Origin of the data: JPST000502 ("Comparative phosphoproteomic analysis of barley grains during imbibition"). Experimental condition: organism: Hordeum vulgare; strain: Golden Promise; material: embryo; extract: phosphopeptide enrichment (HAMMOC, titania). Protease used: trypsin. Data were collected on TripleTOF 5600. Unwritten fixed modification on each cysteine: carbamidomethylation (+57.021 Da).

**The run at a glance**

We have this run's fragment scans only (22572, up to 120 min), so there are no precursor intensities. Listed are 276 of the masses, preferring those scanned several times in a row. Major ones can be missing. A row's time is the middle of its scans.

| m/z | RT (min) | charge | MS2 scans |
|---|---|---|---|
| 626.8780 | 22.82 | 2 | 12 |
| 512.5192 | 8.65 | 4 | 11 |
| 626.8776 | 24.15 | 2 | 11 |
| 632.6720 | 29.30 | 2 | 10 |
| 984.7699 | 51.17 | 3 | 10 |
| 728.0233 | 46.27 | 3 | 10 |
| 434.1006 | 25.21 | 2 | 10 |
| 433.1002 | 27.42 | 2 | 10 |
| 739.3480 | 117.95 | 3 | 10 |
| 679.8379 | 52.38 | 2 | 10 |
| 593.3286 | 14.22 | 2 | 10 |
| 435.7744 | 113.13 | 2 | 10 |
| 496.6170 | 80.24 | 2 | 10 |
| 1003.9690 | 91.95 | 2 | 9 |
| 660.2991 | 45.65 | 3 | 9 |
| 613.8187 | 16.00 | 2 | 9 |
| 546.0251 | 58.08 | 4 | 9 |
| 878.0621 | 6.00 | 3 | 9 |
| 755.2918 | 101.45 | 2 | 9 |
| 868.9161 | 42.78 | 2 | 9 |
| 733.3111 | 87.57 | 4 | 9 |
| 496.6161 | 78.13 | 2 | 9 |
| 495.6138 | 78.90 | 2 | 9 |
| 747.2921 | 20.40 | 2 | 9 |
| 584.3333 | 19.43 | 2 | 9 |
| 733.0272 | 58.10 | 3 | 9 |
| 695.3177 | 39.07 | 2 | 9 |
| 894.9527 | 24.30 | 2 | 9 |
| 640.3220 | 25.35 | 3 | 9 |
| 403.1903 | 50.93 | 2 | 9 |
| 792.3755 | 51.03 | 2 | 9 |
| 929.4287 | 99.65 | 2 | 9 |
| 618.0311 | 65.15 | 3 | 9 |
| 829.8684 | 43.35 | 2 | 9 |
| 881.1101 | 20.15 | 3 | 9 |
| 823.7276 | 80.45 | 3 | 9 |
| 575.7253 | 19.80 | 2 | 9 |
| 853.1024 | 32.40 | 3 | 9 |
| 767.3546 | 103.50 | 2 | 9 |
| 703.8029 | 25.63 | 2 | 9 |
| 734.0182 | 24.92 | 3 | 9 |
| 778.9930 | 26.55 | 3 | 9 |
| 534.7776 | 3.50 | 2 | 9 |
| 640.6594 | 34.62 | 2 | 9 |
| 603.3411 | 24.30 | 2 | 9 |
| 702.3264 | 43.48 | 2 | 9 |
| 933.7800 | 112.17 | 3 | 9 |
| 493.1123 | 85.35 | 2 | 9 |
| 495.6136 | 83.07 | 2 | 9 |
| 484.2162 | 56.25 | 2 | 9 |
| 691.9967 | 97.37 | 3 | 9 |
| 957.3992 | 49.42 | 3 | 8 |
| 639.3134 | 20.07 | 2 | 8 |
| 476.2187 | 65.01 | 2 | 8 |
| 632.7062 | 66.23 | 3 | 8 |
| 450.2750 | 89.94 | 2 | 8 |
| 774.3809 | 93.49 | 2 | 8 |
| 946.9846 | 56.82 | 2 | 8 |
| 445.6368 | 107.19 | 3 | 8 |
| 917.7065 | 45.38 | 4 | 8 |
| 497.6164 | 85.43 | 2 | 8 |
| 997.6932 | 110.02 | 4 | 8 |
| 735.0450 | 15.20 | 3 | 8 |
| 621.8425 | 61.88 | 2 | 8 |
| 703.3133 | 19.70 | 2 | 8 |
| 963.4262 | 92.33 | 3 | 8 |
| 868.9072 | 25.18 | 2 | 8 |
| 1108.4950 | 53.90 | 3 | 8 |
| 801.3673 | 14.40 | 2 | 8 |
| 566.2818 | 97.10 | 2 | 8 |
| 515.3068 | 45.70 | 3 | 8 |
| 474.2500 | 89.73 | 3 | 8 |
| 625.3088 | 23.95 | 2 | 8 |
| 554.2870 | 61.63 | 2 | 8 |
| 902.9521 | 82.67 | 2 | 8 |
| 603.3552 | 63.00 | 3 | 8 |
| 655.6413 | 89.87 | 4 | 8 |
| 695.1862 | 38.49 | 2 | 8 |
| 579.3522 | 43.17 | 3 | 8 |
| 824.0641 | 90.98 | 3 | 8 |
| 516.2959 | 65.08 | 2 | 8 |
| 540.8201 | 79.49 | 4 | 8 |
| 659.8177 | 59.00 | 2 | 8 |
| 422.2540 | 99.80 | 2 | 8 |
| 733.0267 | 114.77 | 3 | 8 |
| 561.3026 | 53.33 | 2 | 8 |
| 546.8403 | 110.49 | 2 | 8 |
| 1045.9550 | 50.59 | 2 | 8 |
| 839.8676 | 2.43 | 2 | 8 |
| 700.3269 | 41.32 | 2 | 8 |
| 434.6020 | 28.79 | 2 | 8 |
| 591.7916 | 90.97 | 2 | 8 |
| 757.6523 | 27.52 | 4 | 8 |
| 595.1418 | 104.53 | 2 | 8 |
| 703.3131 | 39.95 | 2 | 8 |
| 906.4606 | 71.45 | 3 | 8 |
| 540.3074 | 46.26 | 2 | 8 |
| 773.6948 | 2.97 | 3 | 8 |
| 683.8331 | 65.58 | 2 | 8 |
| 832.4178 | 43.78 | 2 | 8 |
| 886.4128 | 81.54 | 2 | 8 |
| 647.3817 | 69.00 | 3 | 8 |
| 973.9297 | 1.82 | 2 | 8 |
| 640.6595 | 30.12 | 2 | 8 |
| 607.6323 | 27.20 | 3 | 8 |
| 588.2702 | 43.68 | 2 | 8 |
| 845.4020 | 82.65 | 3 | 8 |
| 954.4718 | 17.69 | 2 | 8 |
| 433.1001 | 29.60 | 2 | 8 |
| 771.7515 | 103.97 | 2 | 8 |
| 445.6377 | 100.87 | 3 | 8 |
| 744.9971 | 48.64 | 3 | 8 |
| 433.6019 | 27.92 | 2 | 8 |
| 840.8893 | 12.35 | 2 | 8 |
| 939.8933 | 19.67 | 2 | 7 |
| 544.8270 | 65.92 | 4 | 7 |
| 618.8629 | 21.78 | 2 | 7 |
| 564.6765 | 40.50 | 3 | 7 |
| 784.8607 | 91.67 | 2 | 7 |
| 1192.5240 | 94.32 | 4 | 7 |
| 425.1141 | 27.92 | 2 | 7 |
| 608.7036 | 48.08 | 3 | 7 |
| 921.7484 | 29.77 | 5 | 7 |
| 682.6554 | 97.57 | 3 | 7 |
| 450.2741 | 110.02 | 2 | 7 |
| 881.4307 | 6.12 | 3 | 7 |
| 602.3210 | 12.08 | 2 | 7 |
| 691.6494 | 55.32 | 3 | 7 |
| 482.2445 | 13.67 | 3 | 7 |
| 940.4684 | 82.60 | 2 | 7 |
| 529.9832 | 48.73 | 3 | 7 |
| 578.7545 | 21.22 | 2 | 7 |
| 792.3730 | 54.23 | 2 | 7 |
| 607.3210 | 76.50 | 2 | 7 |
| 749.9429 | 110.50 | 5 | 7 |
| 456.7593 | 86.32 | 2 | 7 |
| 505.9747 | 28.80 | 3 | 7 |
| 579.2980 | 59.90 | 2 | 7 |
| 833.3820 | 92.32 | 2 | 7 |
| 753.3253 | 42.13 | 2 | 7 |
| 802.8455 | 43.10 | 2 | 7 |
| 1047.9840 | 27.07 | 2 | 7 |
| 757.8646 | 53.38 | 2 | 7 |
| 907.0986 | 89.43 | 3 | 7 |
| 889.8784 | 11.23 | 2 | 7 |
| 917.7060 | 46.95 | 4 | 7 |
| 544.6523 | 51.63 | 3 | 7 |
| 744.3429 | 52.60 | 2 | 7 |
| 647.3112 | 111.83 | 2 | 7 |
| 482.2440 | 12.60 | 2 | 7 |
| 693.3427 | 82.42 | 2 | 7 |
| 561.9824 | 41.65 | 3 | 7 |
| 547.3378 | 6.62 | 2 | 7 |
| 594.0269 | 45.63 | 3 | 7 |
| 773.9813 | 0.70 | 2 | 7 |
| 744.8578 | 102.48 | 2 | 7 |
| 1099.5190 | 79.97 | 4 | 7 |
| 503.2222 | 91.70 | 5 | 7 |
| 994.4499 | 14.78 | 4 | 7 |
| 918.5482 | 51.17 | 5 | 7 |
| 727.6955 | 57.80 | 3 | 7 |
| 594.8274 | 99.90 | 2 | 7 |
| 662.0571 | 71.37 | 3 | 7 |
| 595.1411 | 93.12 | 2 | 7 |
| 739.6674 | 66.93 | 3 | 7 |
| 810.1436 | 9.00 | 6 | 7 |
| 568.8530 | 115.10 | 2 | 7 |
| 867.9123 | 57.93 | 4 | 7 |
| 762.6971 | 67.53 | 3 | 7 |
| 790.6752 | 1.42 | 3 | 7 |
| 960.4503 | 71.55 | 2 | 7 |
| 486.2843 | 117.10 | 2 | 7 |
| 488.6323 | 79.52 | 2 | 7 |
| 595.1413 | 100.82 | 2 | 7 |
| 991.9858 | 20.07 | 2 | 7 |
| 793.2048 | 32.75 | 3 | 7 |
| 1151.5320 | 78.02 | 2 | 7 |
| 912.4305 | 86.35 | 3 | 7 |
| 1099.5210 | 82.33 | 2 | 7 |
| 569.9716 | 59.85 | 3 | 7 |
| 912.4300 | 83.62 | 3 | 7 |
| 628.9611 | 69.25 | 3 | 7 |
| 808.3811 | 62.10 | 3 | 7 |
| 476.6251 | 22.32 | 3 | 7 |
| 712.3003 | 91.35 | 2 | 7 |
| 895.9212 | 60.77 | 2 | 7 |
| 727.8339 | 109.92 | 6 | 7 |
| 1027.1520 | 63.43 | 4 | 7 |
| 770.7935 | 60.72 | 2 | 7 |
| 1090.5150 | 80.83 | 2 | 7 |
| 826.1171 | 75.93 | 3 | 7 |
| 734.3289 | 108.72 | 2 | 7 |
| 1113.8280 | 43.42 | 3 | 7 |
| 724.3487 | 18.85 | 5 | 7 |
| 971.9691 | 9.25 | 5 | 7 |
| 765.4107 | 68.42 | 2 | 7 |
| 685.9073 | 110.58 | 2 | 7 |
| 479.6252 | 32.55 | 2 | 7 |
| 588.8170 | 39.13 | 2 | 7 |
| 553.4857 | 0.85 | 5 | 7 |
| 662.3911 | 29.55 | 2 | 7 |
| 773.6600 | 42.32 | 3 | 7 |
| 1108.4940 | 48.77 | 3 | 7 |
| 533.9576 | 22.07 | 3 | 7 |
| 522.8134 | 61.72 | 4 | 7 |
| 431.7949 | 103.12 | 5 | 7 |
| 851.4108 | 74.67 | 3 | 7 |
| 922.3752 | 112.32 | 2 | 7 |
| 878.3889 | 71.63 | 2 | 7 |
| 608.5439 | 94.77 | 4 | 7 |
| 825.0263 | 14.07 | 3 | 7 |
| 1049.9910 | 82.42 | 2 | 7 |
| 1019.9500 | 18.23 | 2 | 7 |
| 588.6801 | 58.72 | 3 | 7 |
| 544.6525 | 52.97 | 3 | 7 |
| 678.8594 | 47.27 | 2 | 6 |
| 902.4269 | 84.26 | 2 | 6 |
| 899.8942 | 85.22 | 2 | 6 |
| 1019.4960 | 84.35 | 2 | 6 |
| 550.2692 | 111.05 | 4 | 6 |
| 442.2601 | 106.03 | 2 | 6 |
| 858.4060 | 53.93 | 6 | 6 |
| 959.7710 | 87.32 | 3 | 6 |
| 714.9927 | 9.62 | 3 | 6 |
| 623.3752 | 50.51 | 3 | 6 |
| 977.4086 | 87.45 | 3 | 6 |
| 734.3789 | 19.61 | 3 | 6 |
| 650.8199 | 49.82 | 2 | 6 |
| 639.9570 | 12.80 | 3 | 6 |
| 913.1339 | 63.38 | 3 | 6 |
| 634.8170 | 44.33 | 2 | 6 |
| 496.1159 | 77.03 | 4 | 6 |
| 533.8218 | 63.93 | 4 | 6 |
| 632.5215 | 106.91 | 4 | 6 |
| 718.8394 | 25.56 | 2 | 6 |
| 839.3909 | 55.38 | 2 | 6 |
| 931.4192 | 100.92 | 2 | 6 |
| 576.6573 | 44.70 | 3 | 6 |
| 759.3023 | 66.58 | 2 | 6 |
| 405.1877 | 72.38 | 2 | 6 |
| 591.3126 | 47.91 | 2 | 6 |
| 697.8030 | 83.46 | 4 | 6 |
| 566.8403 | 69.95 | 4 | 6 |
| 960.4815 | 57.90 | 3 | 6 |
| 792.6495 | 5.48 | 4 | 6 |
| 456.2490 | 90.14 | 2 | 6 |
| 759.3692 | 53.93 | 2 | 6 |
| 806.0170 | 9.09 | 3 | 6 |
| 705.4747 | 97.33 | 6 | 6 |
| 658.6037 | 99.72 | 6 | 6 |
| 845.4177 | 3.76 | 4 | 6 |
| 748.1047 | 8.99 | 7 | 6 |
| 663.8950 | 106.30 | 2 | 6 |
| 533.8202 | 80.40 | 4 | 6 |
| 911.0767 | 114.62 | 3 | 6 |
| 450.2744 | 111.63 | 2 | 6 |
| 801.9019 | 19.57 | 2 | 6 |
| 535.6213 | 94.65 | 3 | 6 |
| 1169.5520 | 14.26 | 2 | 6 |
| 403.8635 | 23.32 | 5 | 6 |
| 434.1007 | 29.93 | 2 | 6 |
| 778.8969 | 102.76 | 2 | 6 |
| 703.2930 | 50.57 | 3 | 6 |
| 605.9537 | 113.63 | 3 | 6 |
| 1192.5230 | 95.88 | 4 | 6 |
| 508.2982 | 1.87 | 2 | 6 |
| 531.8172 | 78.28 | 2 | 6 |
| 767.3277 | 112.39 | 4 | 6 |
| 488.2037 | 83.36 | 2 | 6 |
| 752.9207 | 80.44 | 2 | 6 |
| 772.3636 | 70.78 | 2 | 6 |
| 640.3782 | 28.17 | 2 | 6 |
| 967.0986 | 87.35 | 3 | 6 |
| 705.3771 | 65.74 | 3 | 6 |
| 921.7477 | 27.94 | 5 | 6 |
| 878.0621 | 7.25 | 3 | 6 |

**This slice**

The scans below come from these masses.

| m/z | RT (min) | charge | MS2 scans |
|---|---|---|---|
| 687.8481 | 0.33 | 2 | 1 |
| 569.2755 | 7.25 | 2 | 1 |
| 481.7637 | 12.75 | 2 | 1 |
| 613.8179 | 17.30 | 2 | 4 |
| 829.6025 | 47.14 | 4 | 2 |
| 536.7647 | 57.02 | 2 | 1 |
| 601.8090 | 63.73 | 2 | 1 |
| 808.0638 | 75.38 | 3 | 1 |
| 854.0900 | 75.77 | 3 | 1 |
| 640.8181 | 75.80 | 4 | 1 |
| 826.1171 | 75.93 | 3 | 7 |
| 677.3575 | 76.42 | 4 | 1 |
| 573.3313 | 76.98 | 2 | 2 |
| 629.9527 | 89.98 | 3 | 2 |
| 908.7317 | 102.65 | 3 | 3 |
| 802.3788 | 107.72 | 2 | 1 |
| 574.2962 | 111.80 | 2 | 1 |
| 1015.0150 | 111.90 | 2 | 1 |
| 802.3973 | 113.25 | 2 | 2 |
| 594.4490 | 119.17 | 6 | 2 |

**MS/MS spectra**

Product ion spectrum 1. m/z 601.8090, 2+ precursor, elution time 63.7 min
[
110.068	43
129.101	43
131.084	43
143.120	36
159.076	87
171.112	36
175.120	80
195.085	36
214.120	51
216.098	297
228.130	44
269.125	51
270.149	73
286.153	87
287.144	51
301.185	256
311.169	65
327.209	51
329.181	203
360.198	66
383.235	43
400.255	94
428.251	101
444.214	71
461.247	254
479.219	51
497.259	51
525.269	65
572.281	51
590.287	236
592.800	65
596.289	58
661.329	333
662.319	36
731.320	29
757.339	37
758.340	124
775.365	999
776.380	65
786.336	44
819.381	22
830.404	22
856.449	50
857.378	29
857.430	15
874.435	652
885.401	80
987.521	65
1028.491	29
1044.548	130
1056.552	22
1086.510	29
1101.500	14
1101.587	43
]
Ions assigned: y1 = 175.120, y3 = 360.198, y4 = 461.247, y5 = 590.287, y6 = 661.329, y7 = 775.365, y8 = 874.435, y9 = 987.521, y10 = 1044.548, b2 = 159.076, b3 = 216.098, b4 = 329.181, b5 = 428.251, b11 = 1028.491, y2-NH3 = 286.153, y4-NH3 = 444.214, y5-H2O = 572.281, y7-NH3 = 758.340, b4-H2O = 311.169, b6-NH3 = 525.269, a2 = 131.084, a4 = 301.185, a5 = 400.255, prec-H2O(2+) = 592.800, int GL-CO = 143.120, int GL = 171.112, int VN = 214.120
Interpretation: TGGLVNAETGQR, 0.99

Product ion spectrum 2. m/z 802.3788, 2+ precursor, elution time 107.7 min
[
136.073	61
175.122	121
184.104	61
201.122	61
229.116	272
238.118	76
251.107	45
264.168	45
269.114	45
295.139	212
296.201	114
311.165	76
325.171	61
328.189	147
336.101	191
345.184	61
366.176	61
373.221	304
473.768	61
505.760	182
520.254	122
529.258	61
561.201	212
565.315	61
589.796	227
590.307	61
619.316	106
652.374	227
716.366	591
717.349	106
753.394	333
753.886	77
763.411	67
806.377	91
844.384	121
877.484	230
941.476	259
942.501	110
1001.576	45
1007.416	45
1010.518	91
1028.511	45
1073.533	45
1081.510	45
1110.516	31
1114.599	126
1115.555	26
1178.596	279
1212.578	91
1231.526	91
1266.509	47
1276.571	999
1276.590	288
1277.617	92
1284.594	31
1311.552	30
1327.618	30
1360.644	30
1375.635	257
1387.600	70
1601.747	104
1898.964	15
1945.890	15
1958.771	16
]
Ions assigned: y1 = 175.122, y3 = 373.221, y4 = 520.254, y5 = 619.316, y6 = 716.366, y8 = 941.476, y11 = 1276.571, y12 = 1375.635, b2 = 229.116, b3 = 328.189, b11 = 1231.526, y6-CH4SO = 652.374, y8-CH4SO = 877.484, y9-H3PO4 = 1010.518, y9-H3PO4(2+) = 505.760, y11-H3PO4 = 1178.596, y11-H3PO4(2+) = 589.796, b12-NH3 = 1311.552, a2 = 201.122, prec-H3PO4(2+) = 753.394, int PAS[+79.9663]PQ = 561.201
Interpretation: VEVPAS[+79.9663]PQPVM[+15.9949]PTR, 0.99

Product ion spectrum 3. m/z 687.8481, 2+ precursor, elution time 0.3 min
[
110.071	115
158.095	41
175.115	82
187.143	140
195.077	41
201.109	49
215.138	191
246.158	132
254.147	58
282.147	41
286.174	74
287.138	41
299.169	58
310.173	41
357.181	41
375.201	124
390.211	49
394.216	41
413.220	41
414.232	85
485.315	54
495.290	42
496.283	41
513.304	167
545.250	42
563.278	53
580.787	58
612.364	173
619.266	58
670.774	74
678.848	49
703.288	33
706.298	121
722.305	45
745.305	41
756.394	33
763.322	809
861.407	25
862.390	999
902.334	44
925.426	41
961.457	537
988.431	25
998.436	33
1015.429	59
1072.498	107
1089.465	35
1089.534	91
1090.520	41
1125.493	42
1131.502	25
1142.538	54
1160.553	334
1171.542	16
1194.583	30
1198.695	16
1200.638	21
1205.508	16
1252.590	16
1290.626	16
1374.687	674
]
Ions assigned: y1 = 175.115, y2 = 246.158, y3 = 375.201, y5 = 619.266, y6 = 706.298, y7 = 763.322, y8 = 862.390, y9 = 961.457, y10 = 1089.534, y11 = 1160.553, y11(2+) = 580.787, b2 = 215.138, b3 = 286.174, b4 = 414.232, b5 = 513.304, b6 = 612.364, y1-NH3 = 158.095, y3-H2O = 357.181, y7-H2O = 745.305, y10-NH3 = 1072.498, y11-H2O = 1142.538, b5-H2O = 495.290, b5-NH3 = 496.283, a2 = 187.143, prec-H2O(2+) = 678.848, prec = 1374.687, int AQV = 299.169
Interpretation: TLAQVVGSEDEAR, 0.99

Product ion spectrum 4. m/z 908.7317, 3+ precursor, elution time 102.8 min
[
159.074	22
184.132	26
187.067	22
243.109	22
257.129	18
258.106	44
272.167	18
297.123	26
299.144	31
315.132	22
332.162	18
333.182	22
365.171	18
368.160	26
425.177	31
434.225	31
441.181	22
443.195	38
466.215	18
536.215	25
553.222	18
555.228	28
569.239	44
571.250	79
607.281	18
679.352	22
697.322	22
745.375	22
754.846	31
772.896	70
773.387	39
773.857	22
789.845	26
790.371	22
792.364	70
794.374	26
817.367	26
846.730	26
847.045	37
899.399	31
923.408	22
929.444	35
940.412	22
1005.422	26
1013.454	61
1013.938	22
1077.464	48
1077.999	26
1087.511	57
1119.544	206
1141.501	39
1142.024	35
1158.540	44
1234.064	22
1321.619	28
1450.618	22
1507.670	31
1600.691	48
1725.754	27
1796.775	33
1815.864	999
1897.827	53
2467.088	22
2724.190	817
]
Ions assigned: y3 = 333.182, y4 = 434.225, y8 = 792.364, y9 = 929.444, y11 = 1087.511, y12 = 1158.540, y13 = 1321.619, y14 = 1450.618, y15 = 1507.670, y16(2+) = 789.845, y17 = 1725.754, y18 = 1796.775, y19 = 1897.827, y20(2+) = 1013.454, y21(2+) = 1077.464, y22(2+) = 1141.501, y24 = 2467.088, y24(2+) = 1234.064, b3 = 258.106, b4 = 315.132, b5 = 443.195, b6 = 571.250, y19-H2O(2+) = 940.412, b4-H2O = 297.123, b5-H2O = 425.177, a2 = 159.074, prec = 2724.190
Interpretation: DAAGQQQQTAM[+15.9949]AGEYAGTHGTEATGEK, 0.99

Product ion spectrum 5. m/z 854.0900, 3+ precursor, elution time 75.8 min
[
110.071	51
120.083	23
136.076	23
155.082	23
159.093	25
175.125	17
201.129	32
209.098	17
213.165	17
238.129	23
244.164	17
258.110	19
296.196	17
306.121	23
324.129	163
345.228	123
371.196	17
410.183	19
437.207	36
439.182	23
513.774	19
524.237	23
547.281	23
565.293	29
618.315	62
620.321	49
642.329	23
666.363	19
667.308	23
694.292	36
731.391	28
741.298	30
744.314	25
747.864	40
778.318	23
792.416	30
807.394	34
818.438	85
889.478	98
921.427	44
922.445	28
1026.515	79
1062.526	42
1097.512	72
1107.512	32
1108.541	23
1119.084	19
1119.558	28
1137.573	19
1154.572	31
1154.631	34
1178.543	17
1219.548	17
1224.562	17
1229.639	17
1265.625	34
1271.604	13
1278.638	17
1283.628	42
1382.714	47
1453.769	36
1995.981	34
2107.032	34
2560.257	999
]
Ions assigned: y3 = 345.228, y5 = 547.281, y6 = 618.315, y7 = 731.391, y8 = 818.438, y9 = 889.478, y10 = 1026.515, y10(2+) = 513.774, y11 = 1154.572, y12 = 1283.628, y12(2+) = 642.329, y13 = 1382.714, y19 = 1995.981, y20(2+) = 1062.526, y21(2+) = 1119.084, b3 = 324.129, b4 = 437.207, b7 = 807.394, b9 = 921.427, b10 = 1107.512, b11 = 1178.543, b21(2+) = 1108.541, y11-NH3 = 1137.573, y12-H2O = 1265.625, y20-NH3 = 2107.032, b3-H2O = 306.121, prec = 2560.257, imm. H = 110.071, imm. W = 159.093
Interpretation: DAHIQELGGWAVEQHASLASDGLR, 0.99

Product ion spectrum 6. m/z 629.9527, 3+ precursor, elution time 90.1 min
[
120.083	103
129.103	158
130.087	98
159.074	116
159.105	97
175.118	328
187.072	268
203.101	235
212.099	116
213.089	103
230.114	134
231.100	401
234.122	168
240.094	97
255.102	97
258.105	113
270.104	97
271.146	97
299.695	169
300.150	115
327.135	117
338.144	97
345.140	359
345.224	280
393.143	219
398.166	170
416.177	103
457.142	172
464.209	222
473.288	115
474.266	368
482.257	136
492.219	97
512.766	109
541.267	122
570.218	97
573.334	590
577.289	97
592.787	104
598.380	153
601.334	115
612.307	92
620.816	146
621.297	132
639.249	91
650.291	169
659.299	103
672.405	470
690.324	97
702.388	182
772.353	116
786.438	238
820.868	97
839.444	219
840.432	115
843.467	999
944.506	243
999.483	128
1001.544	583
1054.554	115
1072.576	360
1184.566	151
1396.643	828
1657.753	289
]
Ions assigned: y1 = 175.118, y4 = 473.288, y5 = 601.334, y6 = 702.388, y7 = 839.444, y8 = 999.483, y10 = 1184.566, y10(2+) = 592.787, y11(2+) = 650.291, y12 = 1396.643, y13(2+) = 772.353, y14 = 1657.753, b2 = 231.100, b3 = 345.140, y14-NH3(2+) = 820.868, b2-H2O = 213.089, b3-H2O = 327.135, a2 = 203.101, int PDGQ = 398.166, imm. F = 120.083
Interpretation: TENFPDGQCHTQNLAR, 0.99

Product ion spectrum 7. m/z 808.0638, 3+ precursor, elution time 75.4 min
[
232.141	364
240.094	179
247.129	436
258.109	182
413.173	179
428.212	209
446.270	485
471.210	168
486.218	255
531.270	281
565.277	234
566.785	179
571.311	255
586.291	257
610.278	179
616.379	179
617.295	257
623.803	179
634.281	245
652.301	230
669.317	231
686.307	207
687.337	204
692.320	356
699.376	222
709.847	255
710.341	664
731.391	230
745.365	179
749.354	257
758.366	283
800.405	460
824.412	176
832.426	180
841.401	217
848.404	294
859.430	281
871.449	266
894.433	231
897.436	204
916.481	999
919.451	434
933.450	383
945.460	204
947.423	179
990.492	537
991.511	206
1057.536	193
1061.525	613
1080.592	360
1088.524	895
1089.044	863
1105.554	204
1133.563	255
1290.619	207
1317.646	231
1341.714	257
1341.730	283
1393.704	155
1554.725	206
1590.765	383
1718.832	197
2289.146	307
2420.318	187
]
Ions assigned: y2 = 247.129, y9 = 933.450, y11 = 1105.554, y14 = 1290.619, b7 = 749.354, b8 = 848.404, b9 = 919.451, b10 = 990.492, b11 = 1061.525, b11(2+) = 531.270, b12(2+) = 566.785, b14(2+) = 623.803, b15 = 1317.646, b16(2+) = 709.847, b17(2+) = 745.365, b18 = 1590.765, b19(2+) = 824.412, b20 = 1718.832, b24(2+) = 1088.524, b25 = 2289.146, y4-H2O = 486.218, y7-NH3 = 758.366, b6-NH3 = 617.295, b13-H2O(2+) = 586.291, b21-H2O(2+) = 894.433, int QE = 258.109
Interpretation: GKFTAEDVAAAAGGATATGASLQEID, 0.99

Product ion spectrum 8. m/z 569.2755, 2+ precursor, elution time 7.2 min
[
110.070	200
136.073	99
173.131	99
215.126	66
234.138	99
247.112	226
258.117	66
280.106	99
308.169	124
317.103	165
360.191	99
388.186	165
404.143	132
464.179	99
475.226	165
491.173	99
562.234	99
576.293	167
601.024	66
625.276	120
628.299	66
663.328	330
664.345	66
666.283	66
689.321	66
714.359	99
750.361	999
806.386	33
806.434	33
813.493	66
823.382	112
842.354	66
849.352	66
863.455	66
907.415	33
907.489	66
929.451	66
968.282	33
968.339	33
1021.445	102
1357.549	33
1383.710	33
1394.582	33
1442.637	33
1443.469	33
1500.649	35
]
Ions assigned: y5 = 576.293, y6 = 663.328, y7 = 750.361, y8 = 863.455, b3 = 388.186, b4 = 475.226, a2 = 247.112, a3 = 360.191, int SSDN = 404.143, imm. Y = 136.073
Interpretation: [-17.0265]-QYISSSDNLK, 0.90

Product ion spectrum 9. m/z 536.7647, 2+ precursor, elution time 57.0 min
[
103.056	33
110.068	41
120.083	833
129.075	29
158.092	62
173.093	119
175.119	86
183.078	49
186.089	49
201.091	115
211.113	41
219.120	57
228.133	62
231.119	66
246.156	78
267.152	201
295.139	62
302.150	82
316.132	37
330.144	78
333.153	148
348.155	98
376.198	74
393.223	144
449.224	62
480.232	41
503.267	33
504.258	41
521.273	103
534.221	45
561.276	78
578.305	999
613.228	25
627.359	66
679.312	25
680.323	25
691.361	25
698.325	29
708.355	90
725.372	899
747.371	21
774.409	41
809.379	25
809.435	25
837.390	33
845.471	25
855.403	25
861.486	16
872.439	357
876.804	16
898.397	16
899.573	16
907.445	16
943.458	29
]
Ions assigned: y1 = 175.119, y2 = 246.156, y3 = 393.223, y5 = 578.305, y6 = 725.372, y7 = 872.439, b3 = 348.155, b8 = 898.397, y1-NH3 = 158.092, y3-NH3 = 376.198, y4-NH3 = 504.258, y5-NH3 = 561.276, y7-NH3 = 855.403, b2-H2O = 183.078, b3-H2O = 330.144, a2 = 173.093, int GQ = 186.089, int FGQ = 333.153, imm. F = 120.083
Interpretation: EAFFGQFAR, 0.99

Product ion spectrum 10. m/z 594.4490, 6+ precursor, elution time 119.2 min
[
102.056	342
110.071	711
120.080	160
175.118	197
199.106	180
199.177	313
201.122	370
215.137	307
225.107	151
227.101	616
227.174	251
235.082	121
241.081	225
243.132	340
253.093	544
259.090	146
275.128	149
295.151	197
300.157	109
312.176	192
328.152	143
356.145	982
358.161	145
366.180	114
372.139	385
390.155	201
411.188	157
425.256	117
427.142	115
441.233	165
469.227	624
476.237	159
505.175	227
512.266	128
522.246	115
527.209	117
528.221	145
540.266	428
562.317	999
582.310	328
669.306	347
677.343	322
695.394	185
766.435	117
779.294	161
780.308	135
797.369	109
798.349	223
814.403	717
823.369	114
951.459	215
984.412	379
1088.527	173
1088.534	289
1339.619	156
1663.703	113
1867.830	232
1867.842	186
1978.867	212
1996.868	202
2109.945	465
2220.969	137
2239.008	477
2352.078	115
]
Ions assigned: y1 = 175.118, y2 = 312.176, y3 = 425.256, y4 = 562.317, y5 = 677.343, y6 = 814.403, y7 = 951.459, y7(2+) = 476.237, y8 = 1088.527, y13 = 1663.703, y15 = 1867.830, y16 = 1996.868, y17 = 2109.945, y18 = 2239.008, y19 = 2352.078, b2 = 227.174, b5 = 582.310, b6 = 695.394, b7 = 766.435, y2-NH3 = 295.151, y6-NH3 = 797.369, y13-H2O(2+) = 823.369, y16-H2O = 1978.867, y18-H2O = 2220.969, a2 = 199.177, int PE-CO = 199.106, int EL-CO = 215.137, int PE = 227.101, int EE-H2O = 241.081, int EL = 243.132, int HD = 253.093, int EE = 259.090, int PEE = 356.145, int DLE = 358.161, int LPEE = 469.227, int HDHD = 505.175, int HDHH = 527.209, int PEELA = 540.266, int PEELAE = 669.306, imm. E = 102.056, imm. H = 110.071, imm. F = 120.080
Interpretation: LLPEELAEEADLELEGFAHDHDHHHDHIHR, 0.99

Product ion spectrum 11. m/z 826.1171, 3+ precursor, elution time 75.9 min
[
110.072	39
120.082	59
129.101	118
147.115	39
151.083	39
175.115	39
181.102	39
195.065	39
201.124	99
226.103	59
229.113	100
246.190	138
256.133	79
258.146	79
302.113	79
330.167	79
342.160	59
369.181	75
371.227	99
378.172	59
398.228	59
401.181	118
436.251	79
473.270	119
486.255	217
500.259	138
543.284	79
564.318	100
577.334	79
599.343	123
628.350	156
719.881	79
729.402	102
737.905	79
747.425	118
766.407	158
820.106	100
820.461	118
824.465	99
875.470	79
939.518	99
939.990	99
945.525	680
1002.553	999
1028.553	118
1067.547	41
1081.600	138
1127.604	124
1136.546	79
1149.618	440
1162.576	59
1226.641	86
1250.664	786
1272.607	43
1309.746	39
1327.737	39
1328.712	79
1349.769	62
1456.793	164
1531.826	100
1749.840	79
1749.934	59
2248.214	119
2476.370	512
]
Ions assigned: y1 = 147.115, y7 = 747.425, y9 = 945.525, y9(2+) = 473.270, y10 = 1002.553, y11 = 1149.618, y12 = 1250.664, y17 = 1749.934, y17(2+) = 875.470, y18(2+) = 939.518, y22 = 2248.214, b3 = 330.167, b5 = 486.255, b6 = 599.343, b10 = 1028.553, b11 = 1127.604, b11(2+) = 564.318, b13 = 1327.737, b14(2+) = 737.905, b15 = 1531.826, b15(2+) = 766.407, y1-H2O = 129.101, y7-H2O = 729.402, b4-H2O = 369.181, b14-H2O = 1456.793, a2 = 201.124, prec-H2O(3+) = 820.106, int TGV = 258.146, int PGM[+15.9949]VV = 500.259, imm. F = 120.082
Interpretation: VETGVIKPGM[+15.9949]VVTFGPTGLTTEVK, 0.98

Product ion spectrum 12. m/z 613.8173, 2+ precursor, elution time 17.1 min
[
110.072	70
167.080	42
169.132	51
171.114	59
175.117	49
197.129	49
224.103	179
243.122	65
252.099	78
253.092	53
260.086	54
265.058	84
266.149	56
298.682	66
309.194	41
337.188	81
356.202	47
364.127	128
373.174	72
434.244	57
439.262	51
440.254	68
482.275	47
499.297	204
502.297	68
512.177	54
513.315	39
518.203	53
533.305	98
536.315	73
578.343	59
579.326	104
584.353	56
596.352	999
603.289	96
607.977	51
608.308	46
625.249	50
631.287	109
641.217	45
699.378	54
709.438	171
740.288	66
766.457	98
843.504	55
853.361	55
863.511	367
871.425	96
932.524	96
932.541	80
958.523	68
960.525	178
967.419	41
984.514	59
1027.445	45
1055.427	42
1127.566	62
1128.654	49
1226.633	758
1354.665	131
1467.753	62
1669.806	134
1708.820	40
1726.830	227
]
Ions assigned: y1 = 175.117, y5 = 499.297, y6 = 596.352, y6(2+) = 298.682, y7 = 709.438, y8 = 766.457, y9 = 863.511, y11 = 1127.566, b2 = 197.129, b3 = 364.127, b5 = 518.203, b6 = 631.287, y5-NH3 = 482.275, y6-NH3 = 579.326, y10-H3PO4 = 932.524, b3-H3PO4 = 266.149, b6-H3PO4 = 533.305, a2 = 169.132, a6 = 603.289, prec = 1226.633, int PS[+79.9663] = 265.058
Interpretation: VPS[+79.9663]PGLPPVGAR, 0.99
Further peaks fit a co-eluting peptide: LGSDIGSDHDEVINQIK/3 at m/z 613.98, with b2 = 171.114, b4 = 373.174, y4 = 502.297, y8 = 958.523, y12 = 1354.665, y13 = 1467.753, y15 = 1669.806, y16 = 1726.830

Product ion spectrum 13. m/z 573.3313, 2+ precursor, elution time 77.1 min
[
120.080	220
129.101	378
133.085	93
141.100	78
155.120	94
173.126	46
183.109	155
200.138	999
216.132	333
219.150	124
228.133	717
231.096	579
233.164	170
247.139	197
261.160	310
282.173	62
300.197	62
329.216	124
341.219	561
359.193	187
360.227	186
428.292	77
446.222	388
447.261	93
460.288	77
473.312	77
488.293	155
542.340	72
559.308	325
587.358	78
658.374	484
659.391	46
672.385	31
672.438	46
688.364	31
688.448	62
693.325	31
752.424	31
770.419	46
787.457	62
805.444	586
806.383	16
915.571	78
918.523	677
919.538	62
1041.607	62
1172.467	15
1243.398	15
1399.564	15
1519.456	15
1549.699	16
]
Ions assigned: y2 = 231.096, y3 = 359.193, y4 = 446.222, y5 = 559.308, y6 = 658.374, y7 = 805.444, y8 = 918.523, b2 = 228.133, b3 = 341.219, b4 = 488.293, b5 = 587.358, b7 = 787.457, b8 = 915.571, a2 = 200.138, a4 = 460.288, int SK = 216.132, int LF-CO = 233.164, int LF = 261.160, int ISK = 329.216, int LFV = 360.227, int FVIS = 447.261, int ILFV = 473.312, imm. F = 120.080
Interpretation: NILFVISKPD, 0.99

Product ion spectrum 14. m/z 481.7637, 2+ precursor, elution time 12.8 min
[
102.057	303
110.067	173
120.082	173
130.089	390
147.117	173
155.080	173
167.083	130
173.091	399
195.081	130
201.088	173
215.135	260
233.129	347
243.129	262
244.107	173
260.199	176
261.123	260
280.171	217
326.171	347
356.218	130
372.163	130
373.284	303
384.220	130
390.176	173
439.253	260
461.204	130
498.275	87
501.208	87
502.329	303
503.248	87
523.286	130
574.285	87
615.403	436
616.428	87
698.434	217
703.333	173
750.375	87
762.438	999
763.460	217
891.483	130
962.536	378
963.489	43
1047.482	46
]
Ions assigned: y2 = 260.199, y3 = 373.284, y4 = 502.329, y5 = 615.403, y6 = 762.438, y7 = 891.483, b2 = 201.088, b4 = 461.204, b6 = 703.333, a2 = 173.091, int LEI = 356.218
Interpretation: AEM[+15.9949]LEILK, 0.99

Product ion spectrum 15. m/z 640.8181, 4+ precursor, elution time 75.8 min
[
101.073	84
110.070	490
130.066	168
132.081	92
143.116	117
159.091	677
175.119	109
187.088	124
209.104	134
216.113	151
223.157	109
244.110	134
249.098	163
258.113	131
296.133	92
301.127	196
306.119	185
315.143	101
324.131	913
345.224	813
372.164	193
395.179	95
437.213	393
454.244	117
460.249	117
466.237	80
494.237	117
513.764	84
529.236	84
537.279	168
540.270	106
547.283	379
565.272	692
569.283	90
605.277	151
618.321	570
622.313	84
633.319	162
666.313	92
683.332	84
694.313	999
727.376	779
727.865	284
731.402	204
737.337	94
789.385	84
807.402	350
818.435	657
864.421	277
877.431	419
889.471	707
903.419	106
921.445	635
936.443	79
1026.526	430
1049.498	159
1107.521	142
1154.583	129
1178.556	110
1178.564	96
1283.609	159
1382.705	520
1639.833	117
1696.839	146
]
The same neutral mass as scan 5, in a different charge state and at about the same time. Shared peaks include that scan's y6, y7, y8, y9, y10, y10(2+), y11 and y13.
Ions assigned: y1 = 175.119, y3 = 345.224, y4 = 460.249, y5 = 547.283, y6 = 618.321, y7 = 731.402, y8 = 818.435, y9 = 889.471, y10 = 1026.526, y10(2+) = 513.764, y11 = 1154.583, y13 = 1382.705, y14(2+) = 727.376, y15 = 1639.833, y16 = 1696.839, y17(2+) = 877.431, b3 = 324.131, b4 = 437.213, b5 = 565.272, b6 = 694.313, b7 = 807.402, b8 = 864.421, b9 = 921.445, b10 = 1107.521, b11 = 1178.556, y11-NH3(2+) = 569.283, y12-H2O(2+) = 633.319, y13-NH3(2+) = 683.332, b3-H2O = 306.119, b7-H2O = 789.385, b9-H2O = 903.419, a3 = 296.133, a5 = 537.279, int AH = 209.104, int GGW = 301.127, int GWA = 315.143, int GGWA = 372.164, int VEQH = 494.237, imm. H = 110.070, imm. W = 159.091
Interpretation: DAHIQELGGWAVEQHASLASDGLR, 0.99

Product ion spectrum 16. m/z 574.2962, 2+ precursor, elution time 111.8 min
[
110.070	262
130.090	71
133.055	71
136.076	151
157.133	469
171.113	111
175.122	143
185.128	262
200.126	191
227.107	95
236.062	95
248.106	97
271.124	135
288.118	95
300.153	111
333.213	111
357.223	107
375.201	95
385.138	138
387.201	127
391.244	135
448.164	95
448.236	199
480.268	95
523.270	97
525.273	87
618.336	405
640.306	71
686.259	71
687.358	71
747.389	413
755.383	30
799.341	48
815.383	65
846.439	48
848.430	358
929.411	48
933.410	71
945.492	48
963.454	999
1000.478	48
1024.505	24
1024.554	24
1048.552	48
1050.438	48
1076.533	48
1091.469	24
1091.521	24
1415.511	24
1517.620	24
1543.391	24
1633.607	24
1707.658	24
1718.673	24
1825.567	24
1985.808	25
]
Ions assigned: y3 = 333.213, y4 = 448.236, y6 = 618.336, y7 = 747.389, y8 = 848.430, y9 = 963.454, y10 = 1076.533, b2 = 185.128, b3 = 300.153, b8 = 815.383, a2 = 157.133, int GI = 171.113, int TEG = 288.118
Interpretation: ALDTEGIDSVK, 0.99

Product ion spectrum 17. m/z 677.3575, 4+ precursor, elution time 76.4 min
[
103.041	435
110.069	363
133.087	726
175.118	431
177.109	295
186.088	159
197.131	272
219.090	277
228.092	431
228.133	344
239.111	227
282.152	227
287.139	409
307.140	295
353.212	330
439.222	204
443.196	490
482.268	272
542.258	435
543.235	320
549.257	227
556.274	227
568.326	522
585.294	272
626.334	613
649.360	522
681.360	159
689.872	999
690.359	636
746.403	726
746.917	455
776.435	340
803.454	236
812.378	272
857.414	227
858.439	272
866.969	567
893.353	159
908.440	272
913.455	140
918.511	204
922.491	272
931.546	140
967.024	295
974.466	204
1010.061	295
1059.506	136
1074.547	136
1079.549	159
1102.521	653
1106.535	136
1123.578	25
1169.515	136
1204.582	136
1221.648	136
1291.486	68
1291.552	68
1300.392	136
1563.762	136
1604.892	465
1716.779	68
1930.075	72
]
Ions assigned: y1 = 175.118, y10(2+) = 568.326, y12(2+) = 689.872, y13(2+) = 746.403, y14 = 1604.892, y15(2+) = 866.969, y18(2+) = 1010.061, b10 = 974.466, b11 = 1102.521, y4-H2O = 482.268, y6-NH3 = 776.435, y8-NH3 = 918.511, y12-NH3(2+) = 681.360, y16-NH3(2+) = 922.491, b5-H2O = 443.196, b6-H2O = 542.258, b6-NH3 = 543.235, int QSA = 287.139, imm. H = 110.069
Interpretation: GTSSQVQSAQQLIQDSLAAHREPVR, 0.90

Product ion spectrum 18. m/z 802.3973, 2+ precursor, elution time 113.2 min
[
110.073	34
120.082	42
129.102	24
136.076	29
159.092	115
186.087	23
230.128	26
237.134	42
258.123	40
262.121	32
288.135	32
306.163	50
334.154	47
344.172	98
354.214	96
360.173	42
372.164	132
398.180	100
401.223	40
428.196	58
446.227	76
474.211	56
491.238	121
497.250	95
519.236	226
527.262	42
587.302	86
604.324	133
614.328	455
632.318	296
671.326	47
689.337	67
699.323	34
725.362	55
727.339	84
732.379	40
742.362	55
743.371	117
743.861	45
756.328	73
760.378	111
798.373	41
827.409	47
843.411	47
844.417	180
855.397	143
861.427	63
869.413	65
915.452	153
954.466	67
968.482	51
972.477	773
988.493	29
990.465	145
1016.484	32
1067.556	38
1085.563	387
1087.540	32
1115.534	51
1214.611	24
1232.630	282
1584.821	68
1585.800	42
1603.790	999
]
Ions assigned: y3 = 354.214, y5 = 614.328, y6 = 743.371, y7 = 844.417, y8 = 915.452, y9 = 972.477, y10 = 1085.563, y11 = 1232.630, b3 = 186.087, b4 = 372.164, b5 = 519.236, b6 = 632.318, b7 = 689.337, b8 = 760.378, b9 = 861.427, b10 = 990.465, b14(2+) = 743.861, y6-H2O = 725.362, y9-H2O = 954.466, y10-H2O = 1067.556, y11-H2O = 1214.611, b7-H2O = 671.326, b8-H2O = 742.362, b9-H2O = 843.411, a4 = 344.172, a5 = 491.238, a6 = 604.324, a8 = 732.379, prec = 1603.790, int AW-CO = 230.128, int HV = 237.134, int AW = 258.123, int WF = 334.154, int PYH = 398.180, int PYHV = 497.250, imm. H = 110.073, imm. F = 120.082, imm. Y = 136.076, imm. W = 159.092
Interpretation: GGAWFLGATEPYHVV, 0.99

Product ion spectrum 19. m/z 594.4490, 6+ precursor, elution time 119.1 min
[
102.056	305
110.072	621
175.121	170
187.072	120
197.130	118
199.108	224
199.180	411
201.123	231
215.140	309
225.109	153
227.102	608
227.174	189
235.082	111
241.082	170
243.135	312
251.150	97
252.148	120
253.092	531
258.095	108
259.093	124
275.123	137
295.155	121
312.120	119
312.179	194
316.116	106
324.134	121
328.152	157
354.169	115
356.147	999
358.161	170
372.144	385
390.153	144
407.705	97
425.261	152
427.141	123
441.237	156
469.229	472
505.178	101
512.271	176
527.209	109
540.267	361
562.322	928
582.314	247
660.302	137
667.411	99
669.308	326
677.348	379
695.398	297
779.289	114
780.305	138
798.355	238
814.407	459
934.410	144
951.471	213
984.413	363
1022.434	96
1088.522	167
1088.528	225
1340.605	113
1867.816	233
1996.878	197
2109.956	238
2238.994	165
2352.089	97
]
Same precursor as scan 10 and at about the same time. Shared peaks include scan 10's y6, y7, y8, y15, y16, y17, y18 and y19.
Ions assigned: y1 = 175.121, y2 = 312.179, y3 = 425.261, y4 = 562.322, y5 = 677.348, y6 = 814.407, y6(2+) = 407.705, y7 = 951.471, y8 = 1088.522, y10 = 1340.605, y15 = 1867.816, y15(2+) = 934.410, y16 = 1996.878, y17 = 2109.956, y18 = 2238.994, y19 = 2352.089, b2 = 227.174, b5 = 582.314, b6 = 695.398, y2-NH3 = 295.155, a2 = 199.180, int EAD = 316.116, int PEE = 356.147, int DLE = 358.161, int HDH = 390.153, int LPEE = 469.229, int HDHD = 505.178, int HDHH = 527.209, int PEELA = 540.267, int PEELAE = 669.308, imm. E = 102.056, imm. H = 110.072
Interpretation: LLPEELAEEADLELEGFAHDHDHHHDHIHR, 0.99

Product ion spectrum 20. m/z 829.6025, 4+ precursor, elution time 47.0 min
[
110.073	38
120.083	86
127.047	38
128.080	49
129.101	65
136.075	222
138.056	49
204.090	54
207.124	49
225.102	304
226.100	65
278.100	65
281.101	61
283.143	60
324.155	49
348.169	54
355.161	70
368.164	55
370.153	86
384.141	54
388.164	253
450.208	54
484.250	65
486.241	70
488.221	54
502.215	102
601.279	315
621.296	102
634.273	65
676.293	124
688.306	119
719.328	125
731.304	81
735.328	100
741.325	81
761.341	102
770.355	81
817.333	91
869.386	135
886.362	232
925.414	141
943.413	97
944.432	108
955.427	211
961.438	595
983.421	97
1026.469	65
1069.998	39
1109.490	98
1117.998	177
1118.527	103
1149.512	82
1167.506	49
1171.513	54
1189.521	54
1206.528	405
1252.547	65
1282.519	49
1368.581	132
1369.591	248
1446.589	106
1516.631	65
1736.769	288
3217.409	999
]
Ions assigned: y4 = 484.250, y5 = 621.296, y6 = 735.328, y8 = 961.438, y10 = 1149.512, y11 = 1206.528, y12 = 1369.591, y15 = 1736.769, y16(2+) = 925.414, y20(2+) = 1117.998, b2 = 225.102, b3 = 388.164, b6 = 601.279, b7 = 688.306, b8 = 817.333, y1-H2O = 129.101, y8-H2O = 943.413, y11-NH3 = 1189.521, y12-H2O(2+) = 676.293, y20-NH3(2+) = 1109.490, b3-H2O = 370.153, b9-H3PO4 = 886.362, b10-H3PO4 = 983.421, b12-H3PO4 = 1167.506, b14-H3PO4 = 1368.581, b15-H3PO4(2+) = 741.325, b24-NH3(2+) = 1282.519, imm. H = 110.073, imm. F = 120.083, imm. Y = 136.075
Interpretation: SHYGGVSES[+79.9663]PPSNSIGYFYGSTPENHSSYK, 0.98

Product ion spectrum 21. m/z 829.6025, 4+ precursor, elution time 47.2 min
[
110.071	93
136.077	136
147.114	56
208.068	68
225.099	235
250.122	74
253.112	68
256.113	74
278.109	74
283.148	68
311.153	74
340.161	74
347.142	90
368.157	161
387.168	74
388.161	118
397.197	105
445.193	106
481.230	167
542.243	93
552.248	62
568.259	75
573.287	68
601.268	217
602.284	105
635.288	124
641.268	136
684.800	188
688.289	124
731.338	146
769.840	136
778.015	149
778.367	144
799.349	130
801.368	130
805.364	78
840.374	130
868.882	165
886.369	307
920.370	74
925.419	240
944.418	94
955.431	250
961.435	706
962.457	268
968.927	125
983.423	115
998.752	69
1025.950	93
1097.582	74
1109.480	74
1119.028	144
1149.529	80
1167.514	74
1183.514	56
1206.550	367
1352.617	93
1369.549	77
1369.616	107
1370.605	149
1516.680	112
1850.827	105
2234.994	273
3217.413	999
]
Same precursor as scan 20 and at about the same time. The peaks in common include scan 20's b2, b3, b6, y8, y10, y11, y12 and y16(2+).
Ions assigned: y1 = 147.114, y5(2+) = 311.153, y8 = 961.435, y8(2+) = 481.230, y10 = 1149.529, y11 = 1206.550, y12 = 1369.616, y13 = 1516.680, y14(2+) = 840.374, y15(2+) = 868.882, y16(2+) = 925.419, y17(2+) = 968.927, y18(2+) = 1025.950, y20 = 2234.994, y21(3+) = 778.015, b2 = 225.099, b3 = 388.161, b6 = 601.268, y8-NH3 = 944.418, y20-NH3(2+) = 1109.480, b8-H2O = 799.349, b9-H3PO4 = 886.369, b10-H3PO4 = 983.423, b12-H3PO4 = 1167.514, b13-H3PO4(2+) = 641.268, b14-H3PO4(2+) = 684.800, b16-H3PO4(2+) = 769.840, int GYF = 368.157, imm. H = 110.071, imm. Y = 136.077
Interpretation: SHYGGVSES[+79.9663]PPSNSIGYFYGSTPENHSSYK, 0.75 or SHYGGVS[+79.9663]ESPPSNSIGYFYGSTPENHSSYK, 0.25

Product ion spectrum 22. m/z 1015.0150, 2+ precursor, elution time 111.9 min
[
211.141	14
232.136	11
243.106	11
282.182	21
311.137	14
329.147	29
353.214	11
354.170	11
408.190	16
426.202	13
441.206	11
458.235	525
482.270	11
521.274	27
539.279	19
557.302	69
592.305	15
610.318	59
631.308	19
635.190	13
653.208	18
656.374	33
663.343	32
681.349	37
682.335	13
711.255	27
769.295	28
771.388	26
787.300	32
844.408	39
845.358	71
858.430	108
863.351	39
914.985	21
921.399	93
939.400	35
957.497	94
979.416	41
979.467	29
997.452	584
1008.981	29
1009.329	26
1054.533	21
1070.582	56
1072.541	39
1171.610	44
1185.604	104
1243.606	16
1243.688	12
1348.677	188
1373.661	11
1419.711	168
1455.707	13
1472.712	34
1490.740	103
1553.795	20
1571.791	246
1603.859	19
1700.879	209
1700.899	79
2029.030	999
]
Ions assigned: y2 = 232.136, y4 = 458.235, y5 = 557.302, y6 = 656.374, y7 = 771.388, y8 = 858.430, y9 = 957.497, y10 = 1070.582, y11 = 1185.604, y12 = 1348.677, y13 = 1419.711, y14 = 1490.740, y15 = 1603.859, y16 = 1700.879, y17(2+) = 914.985, b3 = 329.147, b4 = 426.202, b5 = 539.279, b6 = 610.318, b7 = 681.349, b8 = 844.408, b10 = 1072.541, b11 = 1171.610, b13 = 1373.661, b14 = 1472.712, b15 = 1571.791, y4-NH3 = 441.206, b3-H2O = 311.137, b4-H2O = 408.190, b5-H2O = 521.274, b6-H2O = 592.305, b7-H2O = 663.343, b10-H2O = 1054.533, b14-NH3 = 1455.707, b15-H2O = 1553.795, prec = 2029.030, int PL = 211.141, int PLA = 282.182, int PLAAYD = 631.308
Interpretation: EAQPLAAYDIVSDVVPEGR, 0.99

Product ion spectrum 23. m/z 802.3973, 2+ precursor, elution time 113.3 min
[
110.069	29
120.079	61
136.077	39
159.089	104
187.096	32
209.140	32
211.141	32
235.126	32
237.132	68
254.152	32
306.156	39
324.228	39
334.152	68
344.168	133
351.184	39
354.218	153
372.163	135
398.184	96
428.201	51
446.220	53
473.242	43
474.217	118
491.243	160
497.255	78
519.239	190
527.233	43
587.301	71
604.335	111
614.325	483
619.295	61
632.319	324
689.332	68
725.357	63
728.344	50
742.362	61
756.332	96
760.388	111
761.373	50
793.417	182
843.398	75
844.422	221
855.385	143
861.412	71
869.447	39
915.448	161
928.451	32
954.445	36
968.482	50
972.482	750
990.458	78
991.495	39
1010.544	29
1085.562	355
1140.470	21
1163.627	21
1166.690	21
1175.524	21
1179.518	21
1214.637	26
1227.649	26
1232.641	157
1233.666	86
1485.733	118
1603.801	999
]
Same precursor as scan 18 and at about the same time. Shared peaks include scan 18's b10, y3, y5, y7, y8, y9, y10 and y11.
Ions assigned: y3 = 354.218, y5 = 614.325, y7 = 844.422, y8 = 915.448, y9 = 972.482, y10 = 1085.562, y11 = 1232.641, b4 = 372.163, b5 = 519.239, b6 = 632.319, b7 = 689.332, b8 = 760.388, b9 = 861.412, b10 = 990.458, y6-H2O = 725.357, y11-H2O = 1214.637, b8-H2O = 742.362, a5 = 491.243, int WF = 334.152, int PYH = 398.184, imm. H = 110.069, imm. F = 120.079, imm. Y = 136.077, imm. W = 159.089
Interpretation: GGAWFLGATEPYHVV, 0.99

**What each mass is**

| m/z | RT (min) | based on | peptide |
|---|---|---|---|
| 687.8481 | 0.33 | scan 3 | TLAQVVGSEDEAR |
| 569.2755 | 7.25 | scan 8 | [-17.0265]-QYISSSDNLK |
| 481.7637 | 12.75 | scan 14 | AEM[+15.9949]LEILK |
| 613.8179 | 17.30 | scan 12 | VPS[+79.9663]PGLPPVGAR |
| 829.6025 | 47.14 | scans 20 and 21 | SHYGGVSES[+79.9663]PPSNSIGYFYGSTPENHSSYK |
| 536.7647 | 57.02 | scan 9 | EAFFGQFAR |
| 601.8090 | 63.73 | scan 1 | TGGLVNAETGQR |
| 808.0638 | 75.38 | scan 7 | GKFTAEDVAAAAGGATATGASLQEID |
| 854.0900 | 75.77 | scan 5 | DAHIQELGGWAVEQHASLASDGLR |
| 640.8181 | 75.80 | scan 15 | DAHIQELGGWAVEQHASLASDGLR |
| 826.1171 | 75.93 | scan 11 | VETGVIKPGM[+15.9949]VVTFGPTGLTTEVK |
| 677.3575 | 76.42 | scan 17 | GTSSQVQSAQQLIQDSLAAHREPVR |
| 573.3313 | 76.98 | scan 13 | NILFVISKPD |
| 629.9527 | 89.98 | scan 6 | TENFPDGQCHTQNLAR |
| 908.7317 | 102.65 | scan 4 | DAAGQQQQTAM[+15.9949]AGEYAGTHGTEATGEK |
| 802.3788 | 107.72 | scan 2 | VEVPAS[+79.9663]PQPVM[+15.9949]PTR |
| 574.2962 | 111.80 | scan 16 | ALDTEGIDSVK |
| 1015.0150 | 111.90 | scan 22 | EAQPLAAYDIVSDVVPEGR |
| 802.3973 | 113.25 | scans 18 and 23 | GGAWFLGATEPYHVV |
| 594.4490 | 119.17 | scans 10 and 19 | LLPEELAEEADLELEGFAHDHDHHHDHIHR |